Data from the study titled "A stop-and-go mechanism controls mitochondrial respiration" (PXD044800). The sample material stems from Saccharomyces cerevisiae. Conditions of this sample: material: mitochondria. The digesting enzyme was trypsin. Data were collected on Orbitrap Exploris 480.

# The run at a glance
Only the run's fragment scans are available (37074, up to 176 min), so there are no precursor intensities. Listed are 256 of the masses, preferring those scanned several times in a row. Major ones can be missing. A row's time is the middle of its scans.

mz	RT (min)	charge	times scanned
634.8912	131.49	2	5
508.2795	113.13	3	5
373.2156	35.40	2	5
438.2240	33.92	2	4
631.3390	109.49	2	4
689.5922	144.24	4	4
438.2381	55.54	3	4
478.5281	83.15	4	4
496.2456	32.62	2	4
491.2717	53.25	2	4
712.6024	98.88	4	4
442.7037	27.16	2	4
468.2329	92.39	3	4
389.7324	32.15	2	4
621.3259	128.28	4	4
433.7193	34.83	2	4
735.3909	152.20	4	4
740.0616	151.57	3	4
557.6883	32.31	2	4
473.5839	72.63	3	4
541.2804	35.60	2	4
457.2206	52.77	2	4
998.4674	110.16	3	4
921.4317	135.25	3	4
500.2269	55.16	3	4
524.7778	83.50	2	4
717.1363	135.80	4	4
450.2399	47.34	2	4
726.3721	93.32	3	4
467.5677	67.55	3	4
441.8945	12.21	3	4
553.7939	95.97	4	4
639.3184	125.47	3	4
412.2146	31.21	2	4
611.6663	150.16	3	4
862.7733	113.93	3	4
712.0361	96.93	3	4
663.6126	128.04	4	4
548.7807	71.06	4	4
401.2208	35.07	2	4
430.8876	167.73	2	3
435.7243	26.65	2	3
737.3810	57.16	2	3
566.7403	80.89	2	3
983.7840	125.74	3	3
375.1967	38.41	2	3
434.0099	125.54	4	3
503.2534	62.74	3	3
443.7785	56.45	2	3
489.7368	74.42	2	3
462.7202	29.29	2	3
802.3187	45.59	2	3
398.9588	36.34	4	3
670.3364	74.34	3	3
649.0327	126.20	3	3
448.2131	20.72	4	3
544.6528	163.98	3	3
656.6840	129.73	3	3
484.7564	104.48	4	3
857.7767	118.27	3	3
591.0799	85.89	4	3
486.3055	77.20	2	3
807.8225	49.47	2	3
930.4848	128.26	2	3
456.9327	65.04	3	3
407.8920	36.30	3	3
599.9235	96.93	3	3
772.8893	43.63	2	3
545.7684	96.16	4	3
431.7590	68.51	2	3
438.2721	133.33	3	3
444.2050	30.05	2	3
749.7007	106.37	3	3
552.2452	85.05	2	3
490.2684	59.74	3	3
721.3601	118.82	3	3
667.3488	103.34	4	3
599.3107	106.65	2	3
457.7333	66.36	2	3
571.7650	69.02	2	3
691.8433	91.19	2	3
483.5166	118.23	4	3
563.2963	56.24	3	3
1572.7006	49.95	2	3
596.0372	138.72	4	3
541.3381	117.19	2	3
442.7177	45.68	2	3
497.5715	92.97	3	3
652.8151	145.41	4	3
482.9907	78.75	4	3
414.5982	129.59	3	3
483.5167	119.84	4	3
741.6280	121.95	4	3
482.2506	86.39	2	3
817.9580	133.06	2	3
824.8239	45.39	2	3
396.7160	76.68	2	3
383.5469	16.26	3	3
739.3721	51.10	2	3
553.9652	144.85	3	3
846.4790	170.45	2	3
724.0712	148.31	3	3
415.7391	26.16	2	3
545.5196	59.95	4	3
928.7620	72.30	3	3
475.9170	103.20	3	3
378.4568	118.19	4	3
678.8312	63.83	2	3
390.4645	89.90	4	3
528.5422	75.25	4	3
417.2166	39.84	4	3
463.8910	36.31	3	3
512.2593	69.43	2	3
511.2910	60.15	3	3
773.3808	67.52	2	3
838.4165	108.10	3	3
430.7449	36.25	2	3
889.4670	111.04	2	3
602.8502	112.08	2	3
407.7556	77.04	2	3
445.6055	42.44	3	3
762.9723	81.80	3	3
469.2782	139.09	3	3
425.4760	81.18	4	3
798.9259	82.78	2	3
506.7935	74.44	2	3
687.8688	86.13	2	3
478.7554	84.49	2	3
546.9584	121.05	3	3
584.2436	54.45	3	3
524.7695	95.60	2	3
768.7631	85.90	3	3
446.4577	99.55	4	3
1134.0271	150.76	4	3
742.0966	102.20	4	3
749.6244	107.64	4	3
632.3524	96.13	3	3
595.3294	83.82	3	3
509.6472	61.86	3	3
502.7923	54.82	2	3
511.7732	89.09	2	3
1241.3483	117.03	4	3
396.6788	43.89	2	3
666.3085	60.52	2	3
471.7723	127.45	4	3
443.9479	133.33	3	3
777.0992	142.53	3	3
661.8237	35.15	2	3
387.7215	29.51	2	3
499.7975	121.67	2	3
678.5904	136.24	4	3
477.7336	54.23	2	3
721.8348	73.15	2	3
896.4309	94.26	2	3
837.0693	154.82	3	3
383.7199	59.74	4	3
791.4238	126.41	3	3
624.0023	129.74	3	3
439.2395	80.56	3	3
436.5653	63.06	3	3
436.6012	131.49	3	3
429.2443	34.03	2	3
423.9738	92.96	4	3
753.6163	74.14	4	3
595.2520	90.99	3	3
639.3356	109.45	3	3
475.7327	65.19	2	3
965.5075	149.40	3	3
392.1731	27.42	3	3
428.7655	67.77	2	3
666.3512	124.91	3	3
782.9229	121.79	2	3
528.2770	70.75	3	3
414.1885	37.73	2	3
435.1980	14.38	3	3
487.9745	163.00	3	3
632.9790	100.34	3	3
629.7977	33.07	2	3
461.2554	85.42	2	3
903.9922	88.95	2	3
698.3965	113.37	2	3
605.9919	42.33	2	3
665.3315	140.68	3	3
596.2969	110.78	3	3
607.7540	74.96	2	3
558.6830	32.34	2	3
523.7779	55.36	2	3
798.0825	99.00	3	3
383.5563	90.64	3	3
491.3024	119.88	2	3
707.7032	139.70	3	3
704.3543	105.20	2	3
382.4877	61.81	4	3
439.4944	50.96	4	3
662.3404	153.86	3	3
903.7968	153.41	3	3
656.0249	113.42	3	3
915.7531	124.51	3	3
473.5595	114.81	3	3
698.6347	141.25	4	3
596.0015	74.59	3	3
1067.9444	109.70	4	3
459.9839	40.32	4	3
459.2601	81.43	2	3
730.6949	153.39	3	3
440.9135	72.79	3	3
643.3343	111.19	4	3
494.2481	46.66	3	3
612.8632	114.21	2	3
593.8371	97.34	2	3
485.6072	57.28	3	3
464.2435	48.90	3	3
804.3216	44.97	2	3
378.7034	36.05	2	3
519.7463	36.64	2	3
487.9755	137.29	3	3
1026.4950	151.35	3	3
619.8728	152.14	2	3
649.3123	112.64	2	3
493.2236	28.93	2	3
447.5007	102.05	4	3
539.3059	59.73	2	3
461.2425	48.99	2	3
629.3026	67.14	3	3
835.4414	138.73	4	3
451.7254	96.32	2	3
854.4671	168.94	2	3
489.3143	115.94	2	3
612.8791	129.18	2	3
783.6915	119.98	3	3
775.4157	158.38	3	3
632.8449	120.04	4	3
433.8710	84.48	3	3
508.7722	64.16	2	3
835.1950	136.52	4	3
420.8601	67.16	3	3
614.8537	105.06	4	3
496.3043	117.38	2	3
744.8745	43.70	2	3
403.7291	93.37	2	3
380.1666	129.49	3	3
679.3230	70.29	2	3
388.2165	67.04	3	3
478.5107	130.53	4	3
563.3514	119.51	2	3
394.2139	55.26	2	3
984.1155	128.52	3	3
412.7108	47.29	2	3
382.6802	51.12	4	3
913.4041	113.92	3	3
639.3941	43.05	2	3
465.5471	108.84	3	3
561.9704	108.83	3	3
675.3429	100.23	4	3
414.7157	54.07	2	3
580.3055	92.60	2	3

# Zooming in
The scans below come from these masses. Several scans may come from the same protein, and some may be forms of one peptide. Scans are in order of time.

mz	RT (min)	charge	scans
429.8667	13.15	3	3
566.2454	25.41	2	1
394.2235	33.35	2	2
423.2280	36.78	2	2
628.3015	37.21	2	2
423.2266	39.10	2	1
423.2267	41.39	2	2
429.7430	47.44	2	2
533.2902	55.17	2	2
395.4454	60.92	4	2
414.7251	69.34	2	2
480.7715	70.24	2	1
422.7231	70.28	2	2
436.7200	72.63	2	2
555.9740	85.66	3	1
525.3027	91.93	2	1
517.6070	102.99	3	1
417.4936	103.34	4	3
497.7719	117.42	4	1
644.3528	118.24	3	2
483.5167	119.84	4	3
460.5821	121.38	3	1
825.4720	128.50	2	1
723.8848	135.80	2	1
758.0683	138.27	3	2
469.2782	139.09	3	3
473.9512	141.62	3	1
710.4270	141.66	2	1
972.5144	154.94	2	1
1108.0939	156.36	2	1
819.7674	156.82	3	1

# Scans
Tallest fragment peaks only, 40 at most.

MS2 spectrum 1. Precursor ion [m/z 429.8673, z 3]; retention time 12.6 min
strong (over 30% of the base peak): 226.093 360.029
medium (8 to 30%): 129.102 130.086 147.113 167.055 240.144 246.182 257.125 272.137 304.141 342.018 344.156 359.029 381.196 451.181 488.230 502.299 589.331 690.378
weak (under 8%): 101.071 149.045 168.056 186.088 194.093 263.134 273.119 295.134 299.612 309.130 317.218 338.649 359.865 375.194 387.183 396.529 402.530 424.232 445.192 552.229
Interpreted peaks: 226.093 b3++ | 589.331 y6+ | 147.113 y1+ | 451.181 b3+ | 502.299 y5+ | 130.086 y1-NH3+ | 257.125 int. GQA | 129.102 y1-H2O+ | 344.156 int. SGQA | 690.378 y7+ | 246.182 y2+ | 317.218 y3+ | 273.119 int. SGQ | 299.612 b4++ | 101.071 Q immonium
Top hit: RMM[+31.9898]M[+15.9949]TSGQAVK
Confidence: 50%
Lower-ranked matches: RM[+31.9898]MM[+15.9949]TSGQAVK 40%
Source protein: ADP,ATP carrier protein 2 (PET9, P18239) (or a close relative)

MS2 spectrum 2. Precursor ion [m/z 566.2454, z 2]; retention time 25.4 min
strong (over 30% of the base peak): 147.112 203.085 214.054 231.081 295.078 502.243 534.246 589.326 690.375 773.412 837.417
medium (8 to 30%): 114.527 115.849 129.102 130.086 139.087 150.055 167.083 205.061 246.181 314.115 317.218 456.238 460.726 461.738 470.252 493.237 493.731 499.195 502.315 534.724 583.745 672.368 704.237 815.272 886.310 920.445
Interpreted peaks: 690.375 y7+ | 147.112 y1+ | 837.417 y8+ | 773.412 y8-CH4SO+ | 589.326 y6+ | 534.246 prec-CH4SO++ | 295.078 b2+ | 129.102 y1-H2O+ | 130.086 y1-NH3+ | 317.218 y3+ | 246.181 y2+ | 672.368 y7-H2O+ | 886.310 b8+ | 815.272 b7+
Top hit: M[+31.9898]MM[+15.9949]TSGQAVK
Confidence: 45%
Lower-ranked matches: MM[+31.9898]M[+15.9949]TSGQAVK 40%
Source protein: ADP,ATP carrier protein 2 (PET9, P18239) (or a close relative)

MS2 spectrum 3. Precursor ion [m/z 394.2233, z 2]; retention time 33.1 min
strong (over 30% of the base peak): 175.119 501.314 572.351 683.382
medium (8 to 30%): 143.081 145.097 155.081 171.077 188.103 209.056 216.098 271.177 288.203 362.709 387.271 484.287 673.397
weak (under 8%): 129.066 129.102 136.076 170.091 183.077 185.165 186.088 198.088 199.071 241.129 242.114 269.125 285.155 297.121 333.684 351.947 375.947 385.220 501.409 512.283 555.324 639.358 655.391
Interpreted peaks: 572.351 y5+ | 501.314 y4+ | 175.119 y1+ | 188.103 a2+ | 288.203 y2+ | 216.098 b2+ | 673.397 y6+ | 387.271 y3+ | 484.287 y4-NH3+ | 271.177 y2-NH3+ | 385.220 prec-H2O++ | 285.155 int. ANV | 269.125 b3-H2O+ | 198.088 b2-H2O+ | 186.088 int. AN | 199.071 b2-NH3+ | 655.391 y6-H2O+ | 555.324 y5-NH3+
Top hit: NTANVLR
Confidence: 50%
Lower-ranked matches: NTANVIR 50%
Source protein: ADP,ATP carrier protein 2 (PET9, P18239) (or a close relative)

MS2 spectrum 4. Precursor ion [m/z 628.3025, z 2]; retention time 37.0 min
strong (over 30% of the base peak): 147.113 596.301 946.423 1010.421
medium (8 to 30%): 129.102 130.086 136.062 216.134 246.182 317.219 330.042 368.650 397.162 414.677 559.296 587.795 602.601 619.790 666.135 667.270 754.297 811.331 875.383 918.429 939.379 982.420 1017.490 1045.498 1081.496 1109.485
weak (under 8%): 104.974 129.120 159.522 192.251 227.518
Interpreted peaks: 596.301 prec-CH4SO++ | 1010.421 b9+ | 147.113 y1+ | 946.423 b9-CH4SO+ | 129.102 y1-H2O+ | 939.379 b8+ | 875.383 b8-CH4SO+ | 982.420 a9+ | 130.086 y1-NH3+ | 246.182 y2+ | 667.270 b5+ | 1081.496 y10-H2O+ | 1109.485 b10+ | 397.162 b7-H2O++ | 754.297 b6+ | 811.331 b7+ | 619.790 prec-NH3++ | 368.650 b6-H2O++ | 317.219 y3+
Top hit: RMM[+15.9949]MTSGQAVK
Confidence: 35%
Lower-ranked matches: RM[+15.9949]MMTSGQAVK 30%; RMMM[+15.9949]TSGQAVK 30%
Source protein: ADP,ATP carrier protein 2 (PET9, P18239) (or a close relative)

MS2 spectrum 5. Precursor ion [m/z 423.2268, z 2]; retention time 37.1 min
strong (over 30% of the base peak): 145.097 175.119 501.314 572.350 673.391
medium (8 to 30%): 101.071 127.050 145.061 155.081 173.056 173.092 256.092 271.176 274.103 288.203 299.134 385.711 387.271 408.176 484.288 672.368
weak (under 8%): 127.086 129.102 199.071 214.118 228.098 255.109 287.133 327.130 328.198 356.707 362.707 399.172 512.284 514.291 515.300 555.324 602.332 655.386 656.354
Interpreted peaks: 501.314 y4+ | 572.350 y5+ | 673.391 y6+ | 175.119 y1+ | 145.097 int. TA-CO | 387.271 y3+ | 288.203 y2+ | 173.092 int. TA | 173.056 b2+ | 256.092 b3-H2O+ | 484.288 y4-NH3+ | 385.711 y7-H2O++ | 145.061 a2+ | 274.103 b3+ | 155.081 int. TA-H2O | 271.176 y2-NH3+ | 328.198 y6-H2O++ | 327.130 b4-H2O+ | 214.118 int. NV | 655.386 y6-H2O+ | 555.324 y5-NH3+ | 287.133 int. TAN
Top hit: GN[+0.9840]TANVLR
Confidence: 50%
Lower-ranked matches: GN[+0.9840]TANVIR 50%
Source protein: ADP,ATP carrier protein 2 (PET9, P18239) (or a close relative)

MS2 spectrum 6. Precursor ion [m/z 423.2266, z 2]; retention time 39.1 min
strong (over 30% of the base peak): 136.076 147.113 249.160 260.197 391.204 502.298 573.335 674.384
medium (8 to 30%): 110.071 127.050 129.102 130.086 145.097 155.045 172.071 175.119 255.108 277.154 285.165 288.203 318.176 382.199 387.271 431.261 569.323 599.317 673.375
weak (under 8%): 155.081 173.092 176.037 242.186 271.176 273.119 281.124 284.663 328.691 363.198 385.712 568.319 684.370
Interpreted peaks: 502.298 y4+ | 573.335 y5+ | 674.384 y6+ | 175.119 y1+ | 387.271 y3+ | 172.071 b2+ | 255.108 b3-H2O+ | 288.203 y2+ | 155.045 b2-NH3+ | 385.712 y7-H2O++ | 271.176 y2-NH3+ | 273.119 b3+ | 328.691 y6-H2O++
Top hit: GNTAN[+0.9840]VLR
Confidence: 50%
Lower-ranked matches: GNTAN[+0.9840]VIR 50%
Source protein: ADP,ATP carrier protein 2 (PET9, P18239) (or a close relative)

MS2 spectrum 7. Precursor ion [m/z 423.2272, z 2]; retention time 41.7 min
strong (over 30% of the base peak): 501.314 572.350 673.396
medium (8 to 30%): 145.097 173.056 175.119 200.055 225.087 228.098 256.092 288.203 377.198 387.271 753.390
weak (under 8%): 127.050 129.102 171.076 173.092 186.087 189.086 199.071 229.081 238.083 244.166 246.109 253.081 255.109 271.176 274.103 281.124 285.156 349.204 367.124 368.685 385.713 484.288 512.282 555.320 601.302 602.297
Interpreted peaks: 572.350 y5+ | 501.314 y4+ | 673.396 y6+ | 175.119 y1+ | 288.203 y2+ | 387.271 y3+ | 173.056 b2+ | 145.097 int. TA-CO | 256.092 b3-H2O+ | 484.288 y4-NH3+ | 271.176 y2-NH3+ | 274.103 b3+ | 173.092 int. TA | 285.156 int. ANV | 246.109 a3+ | 555.320 y5-NH3+ | 186.087 int. AN | 385.713 y7-H2O++
Top hit: GN[+0.9840]TANVLR
Confidence: 50%
Lower-ranked matches: GN[+0.9840]TANVIR 50%
Source protein: ADP,ATP carrier protein 2 (PET9, P18239) (or a close relative)

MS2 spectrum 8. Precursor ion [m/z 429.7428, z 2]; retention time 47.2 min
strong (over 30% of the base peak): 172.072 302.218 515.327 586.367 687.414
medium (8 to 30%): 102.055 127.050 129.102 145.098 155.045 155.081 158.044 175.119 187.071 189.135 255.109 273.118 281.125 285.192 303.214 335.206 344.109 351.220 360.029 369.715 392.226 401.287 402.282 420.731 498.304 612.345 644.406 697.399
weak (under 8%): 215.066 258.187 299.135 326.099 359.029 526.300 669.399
Interpreted peaks: 515.327 y4+ | 586.367 y5+ | 687.414 y6+ | 172.072 b2+ | 302.218 y2+ | 401.287 y3+ | 255.109 b3-H2O+ | 189.135 y1+ | 155.045 b2-NH3+ | 498.304 y4-NH3+ | 335.206 y6-H2O++ | 285.192 y2-NH3+ | 273.118 b3+ | 392.226 y7-H2O++ | 669.399 y6-H2O+
Top hit: GNTANVLR[+14.0157]
Confidence: 45%
Lower-ranked matches: GNTANVIR[+14.0157] 45%
Source protein: ADP,ATP carrier protein 2 (PET9, P18239) (or a close relative)

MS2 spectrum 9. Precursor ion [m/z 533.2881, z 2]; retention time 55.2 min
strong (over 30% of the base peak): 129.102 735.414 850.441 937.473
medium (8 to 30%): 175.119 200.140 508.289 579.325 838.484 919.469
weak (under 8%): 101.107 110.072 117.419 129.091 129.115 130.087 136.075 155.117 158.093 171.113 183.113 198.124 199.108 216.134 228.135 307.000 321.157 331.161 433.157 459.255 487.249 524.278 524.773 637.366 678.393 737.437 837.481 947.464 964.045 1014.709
Interpreted peaks: 937.473 y9+ | 850.441 y8+ | 735.414 y7+ | 579.325 y5+ | 508.289 y4+ | 175.119 y1+ | 919.469 y9-H2O+ | 524.278 prec-H2O++ | 678.393 y6+ | 331.161 b3+ | 136.075 Y immonium | 101.107 a1+ | 524.773 prec-NH3++ | 216.134 b2+ | 321.157 y2-NH3+ | 198.124 b2-H2O+ | 158.093 y1-NH3+ | 171.113 int. VA | 459.255 a5+ | 228.135 int. GVA | 129.115 R immonium | 487.249 b5+ | 199.108 b2-NH3+
Top hit: KSDGVAGLYR
Confidence: 99%
Source protein: ADP,ATP carrier protein 2 (PET9, P18239)

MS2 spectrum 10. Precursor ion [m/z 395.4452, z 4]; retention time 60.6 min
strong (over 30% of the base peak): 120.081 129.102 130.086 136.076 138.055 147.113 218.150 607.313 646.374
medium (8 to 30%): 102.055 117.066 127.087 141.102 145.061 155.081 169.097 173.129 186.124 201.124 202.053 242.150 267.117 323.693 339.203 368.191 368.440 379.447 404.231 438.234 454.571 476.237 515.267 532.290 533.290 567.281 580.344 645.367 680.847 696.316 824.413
Interpreted peaks: 120.081 F immonium | 129.102 y1-H2O+ | 147.113 y1+ | 136.076 Y immonium | 130.086 y1-NH3+ | 218.150 y2+ | 607.313 y10++ | 155.081 b2-CH4SO+ | 438.234 y4+ | 696.316 y6+ | 824.413 y7+ | 567.281 y5+ | 201.124 y2-NH3+ | 102.055 E immonium | 680.847 y11++ | 379.447 prec-CH4SO++++
Top hit: AM[+15.9949]FGFK[+57.0215]KEEGYAK
Confidence: 65%
Source protein: ADP,ATP carrier protein 2 (PET9, P18239), if the peptide is right

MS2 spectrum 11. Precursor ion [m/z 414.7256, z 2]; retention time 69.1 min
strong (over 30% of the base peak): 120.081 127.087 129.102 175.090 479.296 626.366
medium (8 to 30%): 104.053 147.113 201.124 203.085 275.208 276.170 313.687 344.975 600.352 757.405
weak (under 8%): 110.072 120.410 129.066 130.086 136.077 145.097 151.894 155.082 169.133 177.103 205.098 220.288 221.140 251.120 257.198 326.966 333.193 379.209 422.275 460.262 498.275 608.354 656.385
Interpreted peaks: 626.366 y5+ | 129.102 y1-H2O+ | 175.090 a2+ | 120.081 F immonium | 479.296 y4+ | 203.085 b2+ | 757.405 y6+ | 275.208 y2+ | 276.170 int. FK | 104.053 M immonium | 313.687 y5++ | 147.113 y1+ | 205.098 int. FG | 130.086 y1-NH3+ | 333.193 int. GFK | 379.209 y6++ | 422.275 y3+ | 257.198 y2-H2O+ | 177.103 int. FG-CO
Top hit: AMFGFKK
Confidence: 99%
Source protein: ADP,ATP carrier protein 2 (PET9, P18239)

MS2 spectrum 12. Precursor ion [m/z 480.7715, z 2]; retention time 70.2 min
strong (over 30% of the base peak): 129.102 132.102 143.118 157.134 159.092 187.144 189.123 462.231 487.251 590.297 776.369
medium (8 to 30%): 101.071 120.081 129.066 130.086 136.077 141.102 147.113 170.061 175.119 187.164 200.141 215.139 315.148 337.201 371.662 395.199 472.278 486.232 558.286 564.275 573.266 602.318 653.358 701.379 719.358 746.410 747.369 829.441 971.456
Interpreted peaks: 187.144 a2+ | 189.123 y2+ | 132.102 y1+ | 701.379 b7+ | 215.139 b2+ | 746.410 y8+ | 602.318 b6+ | 829.441 b9+
Top hit: TLKSDGVAGL
Confidence: 99%
Source protein: ADP,ATP carrier protein 2 (PET9, P18239)

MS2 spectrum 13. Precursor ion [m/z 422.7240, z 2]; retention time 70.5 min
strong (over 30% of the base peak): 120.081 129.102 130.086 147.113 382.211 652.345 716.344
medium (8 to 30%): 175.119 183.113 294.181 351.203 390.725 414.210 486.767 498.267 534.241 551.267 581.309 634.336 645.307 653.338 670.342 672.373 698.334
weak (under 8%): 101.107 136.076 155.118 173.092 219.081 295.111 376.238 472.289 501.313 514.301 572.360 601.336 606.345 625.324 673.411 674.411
Interpreted peaks: 129.102 y1-H2O+ | 652.345 y6-CH4SO+ | 120.081 F immonium | 716.344 y6+ | 130.086 y1-NH3+ | 147.113 y1+ | 581.309 y5-CH4SO+ | 414.210 prec-NH3++ | 390.725 prec-CH4SO++ | 498.267 y4+ | 351.203 y3+ | 645.307 y5+ | 294.181 y2+ | 698.334 b6+ | 551.267 b5+ | 670.342 a6+ | 634.336 b6-CH4SO+ | 183.113 b2-NH3+ | 534.241 b5-NH3+ | 219.081 int. AM[+15.9949] | 101.107 a1+ | 295.111 int. M[+15.9949]F
Top hit: KAM[+15.9949]FGFK
Confidence: 99%
Source protein: ADP,ATP carrier protein 2 (PET9, P18239)

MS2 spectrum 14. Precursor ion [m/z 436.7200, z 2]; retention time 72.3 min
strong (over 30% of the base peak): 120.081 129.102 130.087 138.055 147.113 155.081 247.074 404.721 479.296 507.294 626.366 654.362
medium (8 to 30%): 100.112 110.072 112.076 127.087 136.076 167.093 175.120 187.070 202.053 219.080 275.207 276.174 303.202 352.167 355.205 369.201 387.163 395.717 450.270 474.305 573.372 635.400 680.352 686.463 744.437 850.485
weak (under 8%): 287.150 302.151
Interpreted peaks: 129.102 y1-H2O+ | 404.721 prec-CH4SO++ | 120.081 F immonium | 654.362 y5+ | 147.113 y1+ | 155.081 b2-CH4SO+ | 507.294 y4+ | 130.087 y1-NH3+ | 303.202 y2+ | 219.080 b2+ | 450.270 y3+ | 352.167 int. FGF | 302.151 b3-CH4SO+
Top hit: AM[+15.9949]FGFK[+27.9949]K
Confidence: 85%
Source protein: ADP,ATP carrier protein 2 (PET9, P18239)

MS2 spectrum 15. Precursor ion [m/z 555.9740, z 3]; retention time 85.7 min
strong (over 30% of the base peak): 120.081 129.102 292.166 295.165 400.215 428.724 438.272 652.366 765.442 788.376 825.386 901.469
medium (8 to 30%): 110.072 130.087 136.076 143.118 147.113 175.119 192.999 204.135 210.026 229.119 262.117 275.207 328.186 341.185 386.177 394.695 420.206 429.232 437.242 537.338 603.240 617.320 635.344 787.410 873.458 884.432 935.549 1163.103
Interpreted peaks: 788.376 b8+ | 129.102 y1-H2O+ | 652.366 y5+ | 765.442 y6+ | 120.081 F immonium | 292.166 int. YK | 901.469 b9+ | 438.272 y3+ | 147.113 y1+ | 136.076 Y immonium | 537.338 y4+ | 394.695 b8++ | 275.207 y2+ | 617.320 b6+ | 884.432 b9-NH3+ | 935.549 y8+ | 386.177 b8-NH3++ | 328.186 int. IDV | 130.087 y1-NH3+ | 229.119 int. ID | 262.117 int. FN | 635.344 y5-NH3+
Top hit: GGARQFNGLIDVYKK
Confidence: 99%
Source protein: ADP,ATP carrier protein 2 (PET9, P18239)

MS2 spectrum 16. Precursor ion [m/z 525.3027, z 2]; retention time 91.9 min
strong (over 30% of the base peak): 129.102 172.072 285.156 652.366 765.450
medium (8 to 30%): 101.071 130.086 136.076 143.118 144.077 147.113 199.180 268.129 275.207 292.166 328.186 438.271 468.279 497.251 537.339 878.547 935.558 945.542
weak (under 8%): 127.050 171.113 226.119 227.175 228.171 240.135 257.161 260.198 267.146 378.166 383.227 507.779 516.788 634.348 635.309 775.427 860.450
Interpreted peaks: 765.450 y6+ | 652.366 y5+ | 172.072 b2+ | 129.102 y1-H2O+ | 285.156 b3+ | 292.166 int. YK | 136.076 Y immonium | 275.207 y2+ | 537.339 y4+ | 935.558 y8+ | 147.113 y1+ | 438.271 y3+ | 144.077 a2+ | 328.186 int. LDV | 130.086 y1-NH3+ | 268.129 b3-NH3+ | 468.279 y8++ | 199.180 int. LL-CO | 143.118 int. GL-CO | 516.788 prec-NH3++ | 383.227 y6++ | 171.113 int. GL | 227.175 int. LL | 257.161 a3+ | 267.146 b3-H2O+ | 378.166 int. DVY
Top hit: NGLLDVYKK
Confidence: 50%
Lower-ranked matches: NGLIDVYKK 50%
Source protein: ADP,ATP carrier protein 2 (PET9, P18239) (or a close relative)

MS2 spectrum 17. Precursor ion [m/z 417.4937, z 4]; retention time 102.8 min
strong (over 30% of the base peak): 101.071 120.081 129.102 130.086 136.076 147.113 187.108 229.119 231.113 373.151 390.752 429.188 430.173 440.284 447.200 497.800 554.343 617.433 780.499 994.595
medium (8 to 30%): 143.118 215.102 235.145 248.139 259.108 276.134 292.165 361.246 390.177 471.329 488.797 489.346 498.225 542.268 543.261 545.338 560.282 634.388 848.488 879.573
Interpreted peaks: 497.800 y8++ | 187.108 int. DV-CO | 129.102 y1-H2O+ | 780.499 y6+ | 447.200 b4+ | 554.343 y9++ | 429.188 b4-H2O+ | 430.173 b4-NH3+ | 136.076 Y immonium | 147.113 y1+ | 617.433 y5+ | 101.071 a1+ | 130.086 y1-NH3+ | 120.081 F immonium | 373.151 b3-NH3+ | 390.752 y6++ | 440.284 y7++ | 229.119 int. LD | 994.595 y8+ | 488.797 y8-H2O++ | 471.329 y4-H2O+ | 545.338 y9-H2O++ | 292.165 int. YK | 215.102 int. DV | 276.134 b2+ | 259.108 b2-NH3+ | 560.282 b5+ | 879.573 y7+ | 361.246 y3+ | 390.177 b3+ | 542.268 b5-H2O+ | 543.261 b5-NH3+ | 248.139 a2+
Top hit: QFNGLLDVYKKTLK
Confidence: 50%
Lower-ranked matches: QFNGLIDVYKKTLK 50%
Source protein: ADP,ATP carrier protein 2 (PET9, P18239) (or a close relative)

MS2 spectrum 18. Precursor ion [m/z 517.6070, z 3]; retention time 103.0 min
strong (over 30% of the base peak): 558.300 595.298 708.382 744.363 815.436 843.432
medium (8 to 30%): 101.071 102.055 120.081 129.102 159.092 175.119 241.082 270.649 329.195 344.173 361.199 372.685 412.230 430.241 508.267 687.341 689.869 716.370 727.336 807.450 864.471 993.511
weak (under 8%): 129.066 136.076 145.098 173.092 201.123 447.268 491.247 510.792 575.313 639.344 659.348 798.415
Interpreted peaks: 595.298 y4+ | 708.382 y5+ | 744.363 b7+ | 843.432 b8+ | 815.436 a8+ | 558.300 b5+ | 508.267 y3+ | 864.471 y7+ | 102.055 E immonium | 175.119 y1+ | 430.241 b4+ | 344.173 b6++ | 687.341 b6+ | 120.081 F immonium | 412.230 b4-H2O+ | 101.071 Q immonium | 361.199 y2+ | 807.450 y6+ | 993.511 y8+ | 716.370 a7+ | 270.649 b5-H2O++ | 727.336 b7-NH3+ | 329.195 b3+ | 159.092 W immonium | 372.685 b7++ | 145.098 int. TA-CO | 173.092 int. TA | 659.348 a6+ | 201.123 int. IS
Top hit: RTATQEGVISFWR
Confidence: 99%
Source protein: ADP,ATP carrier protein 2 (PET9, P18239)

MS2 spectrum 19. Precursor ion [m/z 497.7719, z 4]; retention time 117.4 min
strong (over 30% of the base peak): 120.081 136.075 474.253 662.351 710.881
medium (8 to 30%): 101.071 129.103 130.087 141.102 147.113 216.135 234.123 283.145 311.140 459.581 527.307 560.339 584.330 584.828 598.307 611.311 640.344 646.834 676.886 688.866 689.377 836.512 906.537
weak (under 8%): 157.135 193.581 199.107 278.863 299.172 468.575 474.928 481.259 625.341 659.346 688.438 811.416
Interpreted peaks: 120.081 F immonium | 136.075 Y immonium | 283.145 a2+ | 129.103 y1-H2O+ | 147.113 y1+ | 906.537 y7+ | 311.140 b2+ | 584.330 y9++ | 584.828 y9++ isotope | 527.307 y8++ | 560.339 y4+ | 101.071 Q immonium | 130.087 y1-NH3+ | 299.172 int. ALN | 688.438 y5+
Top hit: YFPTQALNFAFKDK[+57.0215]IK
Confidence: 35%
Source protein: ADP,ATP carrier protein 2 (PET9, P18239) (or a close relative), if the peptide is right

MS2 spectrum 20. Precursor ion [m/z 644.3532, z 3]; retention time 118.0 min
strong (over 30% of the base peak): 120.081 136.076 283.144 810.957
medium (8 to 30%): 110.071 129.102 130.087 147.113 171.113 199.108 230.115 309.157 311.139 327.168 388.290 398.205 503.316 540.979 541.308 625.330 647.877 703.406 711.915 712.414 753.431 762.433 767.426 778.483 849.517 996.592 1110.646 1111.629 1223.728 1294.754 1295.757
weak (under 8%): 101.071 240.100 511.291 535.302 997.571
Interpreted peaks: 136.076 Y immonium | 283.144 a2+ | 120.081 F immonium | 810.957 y14++ | 129.102 y1-H2O+ | 762.433 y13++ | 703.406 y12-NH3++ | 541.308 y14+++ isotope | 171.113 int. PT-CO | 147.113 y1+ | 540.979 y14+++ | 1110.646 y9+ | 311.139 b2+ | 712.414 y12++ isotope | 996.592 y8+ | 398.205 int. PTQA | 309.157 int. PTQ-H2O | 647.877 y11++ | 711.915 y12++ | 849.517 y7+ | 1295.757 y11+ isotope | 1294.754 y11+ | 230.115 int. TQ | 778.483 y6+ | 753.431 y13-H2O++ | 199.108 int. PT | 625.330 int. PTQALN | 1223.728 y10+ | 327.168 int. PTQ | 503.316 y4+ | 130.087 y1-NH3+ | 388.290 y3+ | 101.071 Q immonium | 511.291 int. PTQAL
Top hit: YFPTQALNFAFKDKIK
Confidence: 99%
Source protein: ADP,ATP carrier protein 2 (PET9, P18239) (or a close relative)

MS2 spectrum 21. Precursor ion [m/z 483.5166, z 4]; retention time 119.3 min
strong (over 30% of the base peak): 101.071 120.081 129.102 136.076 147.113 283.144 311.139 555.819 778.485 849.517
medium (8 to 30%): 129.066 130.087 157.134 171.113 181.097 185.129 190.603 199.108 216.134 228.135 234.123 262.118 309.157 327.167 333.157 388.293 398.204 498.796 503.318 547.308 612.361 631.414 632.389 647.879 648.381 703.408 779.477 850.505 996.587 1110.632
Same neutral mass as scan 20, at another charge. Shared peaks include scan 20's y1+, y3+, y4+, y6+, y7+, y8+, y9+ and y11++.
Interpreted peaks: 120.081 F immonium | 136.076 Y immonium | 283.144 a2+ | 129.102 y1-H2O+ | 147.113 y1+ | 555.819 y9++ | 778.485 y6+ | 311.139 b2+ | 849.517 y7+ | 101.071 Q immonium | 648.381 y11++ isotope | 647.879 y11++ | 130.087 y1-NH3+ | 612.361 y10++ | 157.134 int. AL-CO | 498.796 y8++ | 234.123 int. NF-CO | 171.113 int. PT-CO | 199.108 int. PT | 228.135 int. LN | 996.587 y8+ | 503.318 y4+ | 181.097 int. PT-H2O | 547.308 y9-NH3++ | 262.118 int. NF | 309.157 int. PTQ-H2O | 631.414 y5+ | 327.167 int. PTQ | 333.157 int. NFA | 185.129 int. AL | 1110.632 y9+ | 398.204 int. PTQA | 388.293 y3+
Top hit: YFPTQALNFAFKDKIK
Confidence: 99%
Source protein: ADP,ATP carrier protein 2 (PET9, P18239) (or a close relative)

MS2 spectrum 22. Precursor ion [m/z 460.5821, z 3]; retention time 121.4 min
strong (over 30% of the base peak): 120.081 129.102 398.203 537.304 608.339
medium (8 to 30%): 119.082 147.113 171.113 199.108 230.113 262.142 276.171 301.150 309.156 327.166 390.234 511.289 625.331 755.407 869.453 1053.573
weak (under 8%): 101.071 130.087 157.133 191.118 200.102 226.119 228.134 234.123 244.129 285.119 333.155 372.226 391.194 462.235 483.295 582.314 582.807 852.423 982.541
Interpreted peaks: 120.081 F immonium | 398.203 b4+ | 129.102 y1-H2O+ | 608.339 y5+ | 537.304 y4+ | 262.142 y2+ | 327.166 b3+ | 755.407 y6+ | 171.113 a2+ | 390.234 y3+ | 625.331 b6+ | 869.453 y7+ | 309.156 b3-H2O+ | 230.113 int. TQ | 511.289 b5+ | 1053.573 y9+ | 276.171 int. FK | 199.108 b2+ | 147.113 y1+ | 301.150 int. TQA | 852.423 y7-NH3+ | 462.235 int. AFKD | 101.071 Q immonium | 982.541 y8+ | 130.087 y1-NH3+ | 244.129 y2-H2O+ | 483.295 a5+ | 582.807 y10-NH3++ | 200.102 int. QA | 333.155 int. NFA | 372.226 y3-H2O+ | 582.314 y10-H2O++ | 228.134 int. LN
Top hit: PTQALNFAFKDK
Confidence: 99%
Source protein: ADP,ATP carrier protein 2 (PET9, P18239) (or a close relative)

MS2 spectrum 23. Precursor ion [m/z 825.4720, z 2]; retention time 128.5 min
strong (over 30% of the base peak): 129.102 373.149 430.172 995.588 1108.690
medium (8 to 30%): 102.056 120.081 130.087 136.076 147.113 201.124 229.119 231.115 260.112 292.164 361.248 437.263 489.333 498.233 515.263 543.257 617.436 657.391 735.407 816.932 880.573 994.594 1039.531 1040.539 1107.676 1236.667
Interpreted peaks: 430.172 b4+ | 373.149 b3+ | 129.102 y1-H2O+ | 994.594 y8+ | 1107.676 y9+ | 543.257 b5+ | 147.113 y1+ | 489.333 y4+ | 229.119 int. LD | 515.263 a5+ | 201.124 int. LD-CO | 120.081 F immonium | 292.164 int. YK | 361.248 y3+ | 617.436 y5+ | 130.087 y1-NH3+ | 231.115 a2+ | 136.076 Y immonium
Top hit: [-17.0265]-QFNGLLDVYKKTLK
Confidence: 45%
Lower-ranked matches: [-17.0265]-QFNGLIDVYKKTLK 45%
Source protein: ADP,ATP carrier protein 2 (PET9, P18239) (or a close relative)

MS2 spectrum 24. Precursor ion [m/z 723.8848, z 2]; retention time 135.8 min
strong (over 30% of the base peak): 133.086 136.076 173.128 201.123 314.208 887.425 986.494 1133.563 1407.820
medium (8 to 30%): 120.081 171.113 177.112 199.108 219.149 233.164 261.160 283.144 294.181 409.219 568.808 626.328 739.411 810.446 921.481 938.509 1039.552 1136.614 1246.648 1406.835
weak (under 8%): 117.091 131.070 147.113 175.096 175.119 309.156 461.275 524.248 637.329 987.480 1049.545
Interpreted peaks: 887.425 y7+ | 1133.563 y9+ | 986.494 y8+ | 201.123 b2+ | 314.208 b3+ | 173.128 a2+ | 136.076 Y immonium | 120.081 F immonium | 1246.648 y10+ | 810.446 b7+ | 409.219 y3+ | 233.164 int. LF-CO | 261.160 int. LF | 461.275 b4+ | 524.248 y4+ | 637.329 y5+ | 175.119 y1+
Top hit: SLLFVYSLDYAR
Confidence: 99%
Source protein: ADP,ATP carrier protein 2 (PET9, P18239) (or a close relative)

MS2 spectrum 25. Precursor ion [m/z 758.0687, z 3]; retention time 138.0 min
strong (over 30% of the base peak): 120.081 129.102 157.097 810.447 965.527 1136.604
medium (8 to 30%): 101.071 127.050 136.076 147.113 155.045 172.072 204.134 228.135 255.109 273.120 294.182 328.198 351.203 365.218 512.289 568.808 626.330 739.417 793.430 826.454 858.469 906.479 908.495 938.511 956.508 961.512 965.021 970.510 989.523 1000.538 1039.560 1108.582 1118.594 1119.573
Interpreted peaks: 129.102 y1-H2O+ | 1136.604 prec++ | 120.081 F immonium | 965.527 y16++ isotope | 810.447 y7+ | 938.511 y8+ | 172.072 b2+ | 965.021 y16++ | 989.523 b9+ | 294.182 y2+ | 147.113 y1+ | 858.469 y14++ | 739.417 y6+ | 255.109 b3-H2O+ | 626.330 y5+ | 1000.538 y17++ | 273.120 b3+ | 512.289 y4+ | 136.076 Y immonium | 1039.560 y9+ | 365.218 y3+ | 793.430 y7-NH3+ | 956.508 y16-NH3++ | 826.454 b8+ | 228.135 int. LN | 568.808 y10++ | 101.071 Q immonium | 155.045 b2-NH3+
Top hit: GNTANVLRYFPTQALNFAFK
Confidence: 50%
Lower-ranked matches: GNTANVIRYFPTQALNFAFK 50%
Source protein: ADP,ATP carrier protein 2 (PET9, P18239) (or a close relative)

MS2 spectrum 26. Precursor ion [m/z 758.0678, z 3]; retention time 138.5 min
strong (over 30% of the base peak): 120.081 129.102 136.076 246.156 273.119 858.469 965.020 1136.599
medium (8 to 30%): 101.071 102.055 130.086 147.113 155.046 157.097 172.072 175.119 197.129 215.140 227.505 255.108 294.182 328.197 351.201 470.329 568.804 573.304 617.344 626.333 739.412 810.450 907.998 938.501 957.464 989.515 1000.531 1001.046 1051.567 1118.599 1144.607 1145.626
Interpreted peaks: 129.102 y1-H2O+ | 1136.599 b10+ | 120.081 F immonium | 136.076 Y immonium | 965.020 y16++ | 273.119 b3+ | 858.469 y14++ | 810.450 y7+ | 938.501 y8+ | 172.072 b2+ | 739.412 y6+ | 294.182 y2+ | 147.113 y1+ | 989.515 b9+ | 907.998 y15++ | 1000.531 y17++ | 255.108 b3-H2O+ | 568.804 b10++ | 101.071 Q immonium | 155.046 b2-NH3+ | 1118.599 y10-H2O+ | 130.086 y1-NH3+ | 626.333 y5+
Top hit: GNTANVLRYFPTQALNFAFK
Confidence: 50%
Lower-ranked matches: GNTANVIRYFPTQALNFAFK 50%
Source protein: ADP,ATP carrier protein 2 (PET9, P18239) (or a close relative)

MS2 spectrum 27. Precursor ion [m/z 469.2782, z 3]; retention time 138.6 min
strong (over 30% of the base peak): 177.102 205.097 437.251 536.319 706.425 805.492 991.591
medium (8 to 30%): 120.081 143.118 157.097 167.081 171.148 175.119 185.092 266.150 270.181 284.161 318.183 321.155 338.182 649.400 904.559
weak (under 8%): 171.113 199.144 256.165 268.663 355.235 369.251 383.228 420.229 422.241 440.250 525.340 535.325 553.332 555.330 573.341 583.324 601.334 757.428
Interpreted peaks: 706.425 y6+ | 536.319 y4+ | 437.251 y3+ | 177.102 a2+ | 805.492 y7+ | 205.097 b2+ | 991.591 y9+ | 185.092 int. PS | 338.182 y2+ | 120.081 F immonium | 284.161 int. PSV | 266.150 int. PSV-H2O | 175.119 y1+ | 904.559 y8+ | 167.081 int. PS-H2O | 649.400 y5+ | 321.155 y2-NH3+ | 157.097 int. VG | 171.148 int. VV-CO | 270.181 int. VGI | 318.183 b3+ | 143.118 int. GI-CO | 383.228 int. PSVV | 199.144 int. VV | 256.165 int. VVG | 553.332 int. PSVVGI | 583.324 b6-H2O+ | 369.251 int. VVGI | 601.334 b6+ | 757.428 b8+ | 440.250 int. PSVVG | 171.113 int. GI | 268.663 y4++ | 573.341 a6+
Top hit: GFLPSVVGIVVYR
Confidence: 99%
Source protein: ADP,ATP carrier protein 2 (PET9, P18239)

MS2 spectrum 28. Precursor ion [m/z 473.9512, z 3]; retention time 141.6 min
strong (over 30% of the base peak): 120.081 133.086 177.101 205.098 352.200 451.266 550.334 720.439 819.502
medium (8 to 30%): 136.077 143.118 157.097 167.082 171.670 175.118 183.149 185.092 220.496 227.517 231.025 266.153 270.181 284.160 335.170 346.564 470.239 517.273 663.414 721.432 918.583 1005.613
Against scan 27, the neutral mass is about 14.02 Da heavier. The peaks in common include that scan's b2+. Moved by the same mass: scan 27's y2+ to 352.200, y3+ to 451.266, y4+ to 550.334, y5+ to 663.414, y6+ to 720.439.
Interpreted peaks: 720.439 y6+ | 550.334 y4+ | 451.266 y3+ | 177.101 a2+ | 819.502 y7+ | 205.098 b2+ | 120.081 F immonium | 352.200 y2+ | 167.082 int. PS-H2O | 1005.613 y9+ | 185.092 int. PS | 663.414 y5+ | 157.097 int. VG | 335.170 y2-NH3+ | 284.160 int. PSV | 136.077 Y immonium | 918.583 y8+ | 270.181 int. VGI
Top hit: GFLPSVVGIVVYR[+14.0157]
Confidence: 60%
Source protein: ADP,ATP carrier protein 2 (PET9, P18239), if the peptide is right

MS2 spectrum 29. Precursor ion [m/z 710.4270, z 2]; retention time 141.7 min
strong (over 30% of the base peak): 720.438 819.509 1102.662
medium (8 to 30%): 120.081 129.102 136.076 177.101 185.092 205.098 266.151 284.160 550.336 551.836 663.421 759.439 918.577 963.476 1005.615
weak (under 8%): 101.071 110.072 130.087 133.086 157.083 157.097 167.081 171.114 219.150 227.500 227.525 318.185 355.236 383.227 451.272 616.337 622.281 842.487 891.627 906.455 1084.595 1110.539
Compared with scan 27, the neutral mass is about 14.03 Da heavier. Shared peaks include that scan's b2+ and b3+. Moved by the same mass: that scan's y3+ to 451.272, y4+ to 550.336, y5+ to 663.421, y6+ to 720.438, y7+ to 819.509.
Interpreted peaks: 1102.662 y10+ | 819.509 y7+ | 720.438 y6+ | 1005.615 y9+ | 120.081 F immonium | 205.098 b2+ | 177.101 a2+ | 918.577 y8+ | 185.092 int. PS | 551.836 y10++ | 284.160 int. PSV | 266.151 int. PSV-H2O | 550.336 y4+ | 663.421 y5+ | 136.076 Y immonium | 129.102 int. VG-CO | 157.097 int. VG | 171.114 int. GI | 383.227 int. PSVV | 167.081 int. PS-H2O | 318.185 b3+ | 451.272 y3+
Top hit: GFLPSVVGIVVYR[+14.0157]
Confidence: 85%
Source protein: ADP,ATP carrier protein 2 (PET9, P18239)

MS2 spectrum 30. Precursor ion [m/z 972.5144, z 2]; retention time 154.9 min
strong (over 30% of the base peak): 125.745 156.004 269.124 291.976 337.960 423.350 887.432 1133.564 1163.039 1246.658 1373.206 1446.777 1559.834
Against scan 24, the neutral mass is about 497.26 Da heavier. Recurring here: that scan's y7+, y9+ and y10+.
Interpreted peaks: 1446.777 y12+ | 1246.658 y10+ | 1133.564 y9+ | 887.432 y7+
Top hit: GGAAGALSLLFVYSLDYAR
Confidence: 90%
Source protein: ADP,ATP carrier protein 2 (PET9, P18239)

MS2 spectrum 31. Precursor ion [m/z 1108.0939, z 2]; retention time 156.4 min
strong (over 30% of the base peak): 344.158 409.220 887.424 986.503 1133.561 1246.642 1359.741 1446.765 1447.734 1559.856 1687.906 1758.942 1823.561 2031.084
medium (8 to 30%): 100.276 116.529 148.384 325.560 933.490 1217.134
Compared with scan 30, this peptide measures about 271.16 Da heavier. Shared peaks include that scan's y7+, y9+, y10+ and y12+.
Interpreted peaks: 1446.765 y12+ | 1687.906 y15+ | 1133.561 y9+ | 1758.942 y16+ | 1559.856 y13+ | 1246.642 y10+ | 887.424 y7+ | 986.503 y8+ | 409.220 y3+ | 2031.084 y20+ | 1359.741 y11+
Top hit: LASGGAAGALSLLFVYSLDYAR
Confidence: 99%
Source protein: ADP,ATP carrier protein 2 (PET9, P18239)

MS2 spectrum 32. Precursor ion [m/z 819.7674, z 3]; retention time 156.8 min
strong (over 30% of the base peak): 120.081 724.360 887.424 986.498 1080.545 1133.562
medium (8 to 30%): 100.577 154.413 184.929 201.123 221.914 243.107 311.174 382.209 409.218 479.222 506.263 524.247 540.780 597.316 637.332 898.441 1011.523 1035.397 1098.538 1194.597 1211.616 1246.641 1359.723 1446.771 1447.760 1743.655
Compared with scan 31, the neutral mass is about 242.11 Da heavier. Recurring here: that scan's y3+, y7+, y8+, y9+, y10+, y11+ and y12+.
Interpreted peaks: 887.424 y7+ | 1133.562 y9+ | 986.498 y8+ | 724.360 y6+ | 120.081 F immonium | 1080.545 b14-H2O+ | 409.218 y3+ | 898.441 b12+ | 637.332 y5+ | 1246.641 y10+ | 524.247 y4+ | 243.107 b3+ | 1011.523 b13+ | 1098.538 b14+ | 1211.616 b15+ | 1194.597 b15-NH3+ | 1359.723 y11+ | 1446.771 y12+ | 201.123 int. LS
Top hit: AGNLASGGAAGALSLLFVYSLDYAR
Confidence: 99%
Source protein: ADP,ATP carrier protein 2 (PET9, P18239)

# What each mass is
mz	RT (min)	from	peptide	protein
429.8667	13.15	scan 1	RMM[+31.9898]M[+15.9949]TSGQAVK (site uncertain)	PET9 (or a close relative)
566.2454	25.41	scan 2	M[+31.9898]MM[+15.9949]TSGQAVK (site uncertain)	PET9 (or a close relative)
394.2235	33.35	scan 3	NTANVLR (I or L uncertain)	PET9 (or a close relative)
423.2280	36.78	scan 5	GN[+0.9840]TANVLR (I or L uncertain)	PET9 (or a close relative)
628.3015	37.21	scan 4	RMM[+15.9949]MTSGQAVK (site uncertain)	PET9 (or a close relative)
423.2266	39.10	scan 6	GNTAN[+0.9840]VLR (I or L uncertain)	PET9 (or a close relative)
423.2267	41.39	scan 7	GN[+0.9840]TANVLR (I or L uncertain)	PET9 (or a close relative)
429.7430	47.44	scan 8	GNTANVLR[+14.0157] (I or L uncertain)	PET9 (or a close relative)
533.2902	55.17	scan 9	KSDGVAGLYR	PET9
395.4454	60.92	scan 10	AM[+15.9949]FGFK[+57.0215]KEEGYAK (uncertain)	PET9, if the peptide is right
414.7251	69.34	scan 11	AMFGFKK	PET9
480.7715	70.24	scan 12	TLKSDGVAGL	PET9
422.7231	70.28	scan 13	KAM[+15.9949]FGFK	PET9
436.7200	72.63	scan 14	AM[+15.9949]FGFK[+27.9949]K	PET9
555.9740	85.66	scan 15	GGARQFNGLIDVYKK	PET9
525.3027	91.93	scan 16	NGLLDVYKK (I or L uncertain)	PET9 (or a close relative)
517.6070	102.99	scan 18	RTATQEGVISFWR	PET9
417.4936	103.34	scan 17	QFNGLLDVYKKTLK (I or L uncertain)	PET9 (or a close relative)
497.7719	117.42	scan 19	YFPTQALNFAFKDK[+57.0215]IK (only a guess)	PET9 (or a close relative), if the peptide is right
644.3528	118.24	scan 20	YFPTQALNFAFKDKIK	PET9 (or a close relative)
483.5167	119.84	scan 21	YFPTQALNFAFKDKIK	PET9 (or a close relative)
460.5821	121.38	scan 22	PTQALNFAFKDK	PET9 (or a close relative)
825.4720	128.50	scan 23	[-17.0265]-QFNGLLDVYKKTLK (I or L uncertain)	PET9 (or a close relative)
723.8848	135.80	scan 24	SLLFVYSLDYAR	PET9 (or a close relative)
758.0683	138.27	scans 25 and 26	GNTANVLRYFPTQALNFAFK (I or L uncertain)	PET9 (or a close relative)
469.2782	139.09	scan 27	GFLPSVVGIVVYR	PET9
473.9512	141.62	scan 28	GFLPSVVGIVVYR[+14.0157] (uncertain)	PET9, if the peptide is right
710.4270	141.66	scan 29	GFLPSVVGIVVYR[+14.0157]	PET9
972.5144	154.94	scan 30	GGAAGALSLLFVYSLDYAR	PET9
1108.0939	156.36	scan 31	LASGGAAGALSLLFVYSLDYAR	PET9
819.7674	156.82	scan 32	AGNLASGGAAGALSLLFVYSLDYAR	PET9

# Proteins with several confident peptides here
- Scans 1, 2, 3, 4, 5, 6, 7, 8, 9, 11, 12, 13, 14, 15, 16, 17, 18, 20, 21, 22, 23, 24, 25, 26, 27, 29, 30, 31 and 32: 20 peptides of ADP,ATP carrier protein 2 (PET9, P18239). These scans cover residues 76-119, 128-152, 165-204 and 254-264 of its 318 residues. 10 of the peptides could also come from a close relative. Scans 10, 19 and 28 may belong here too.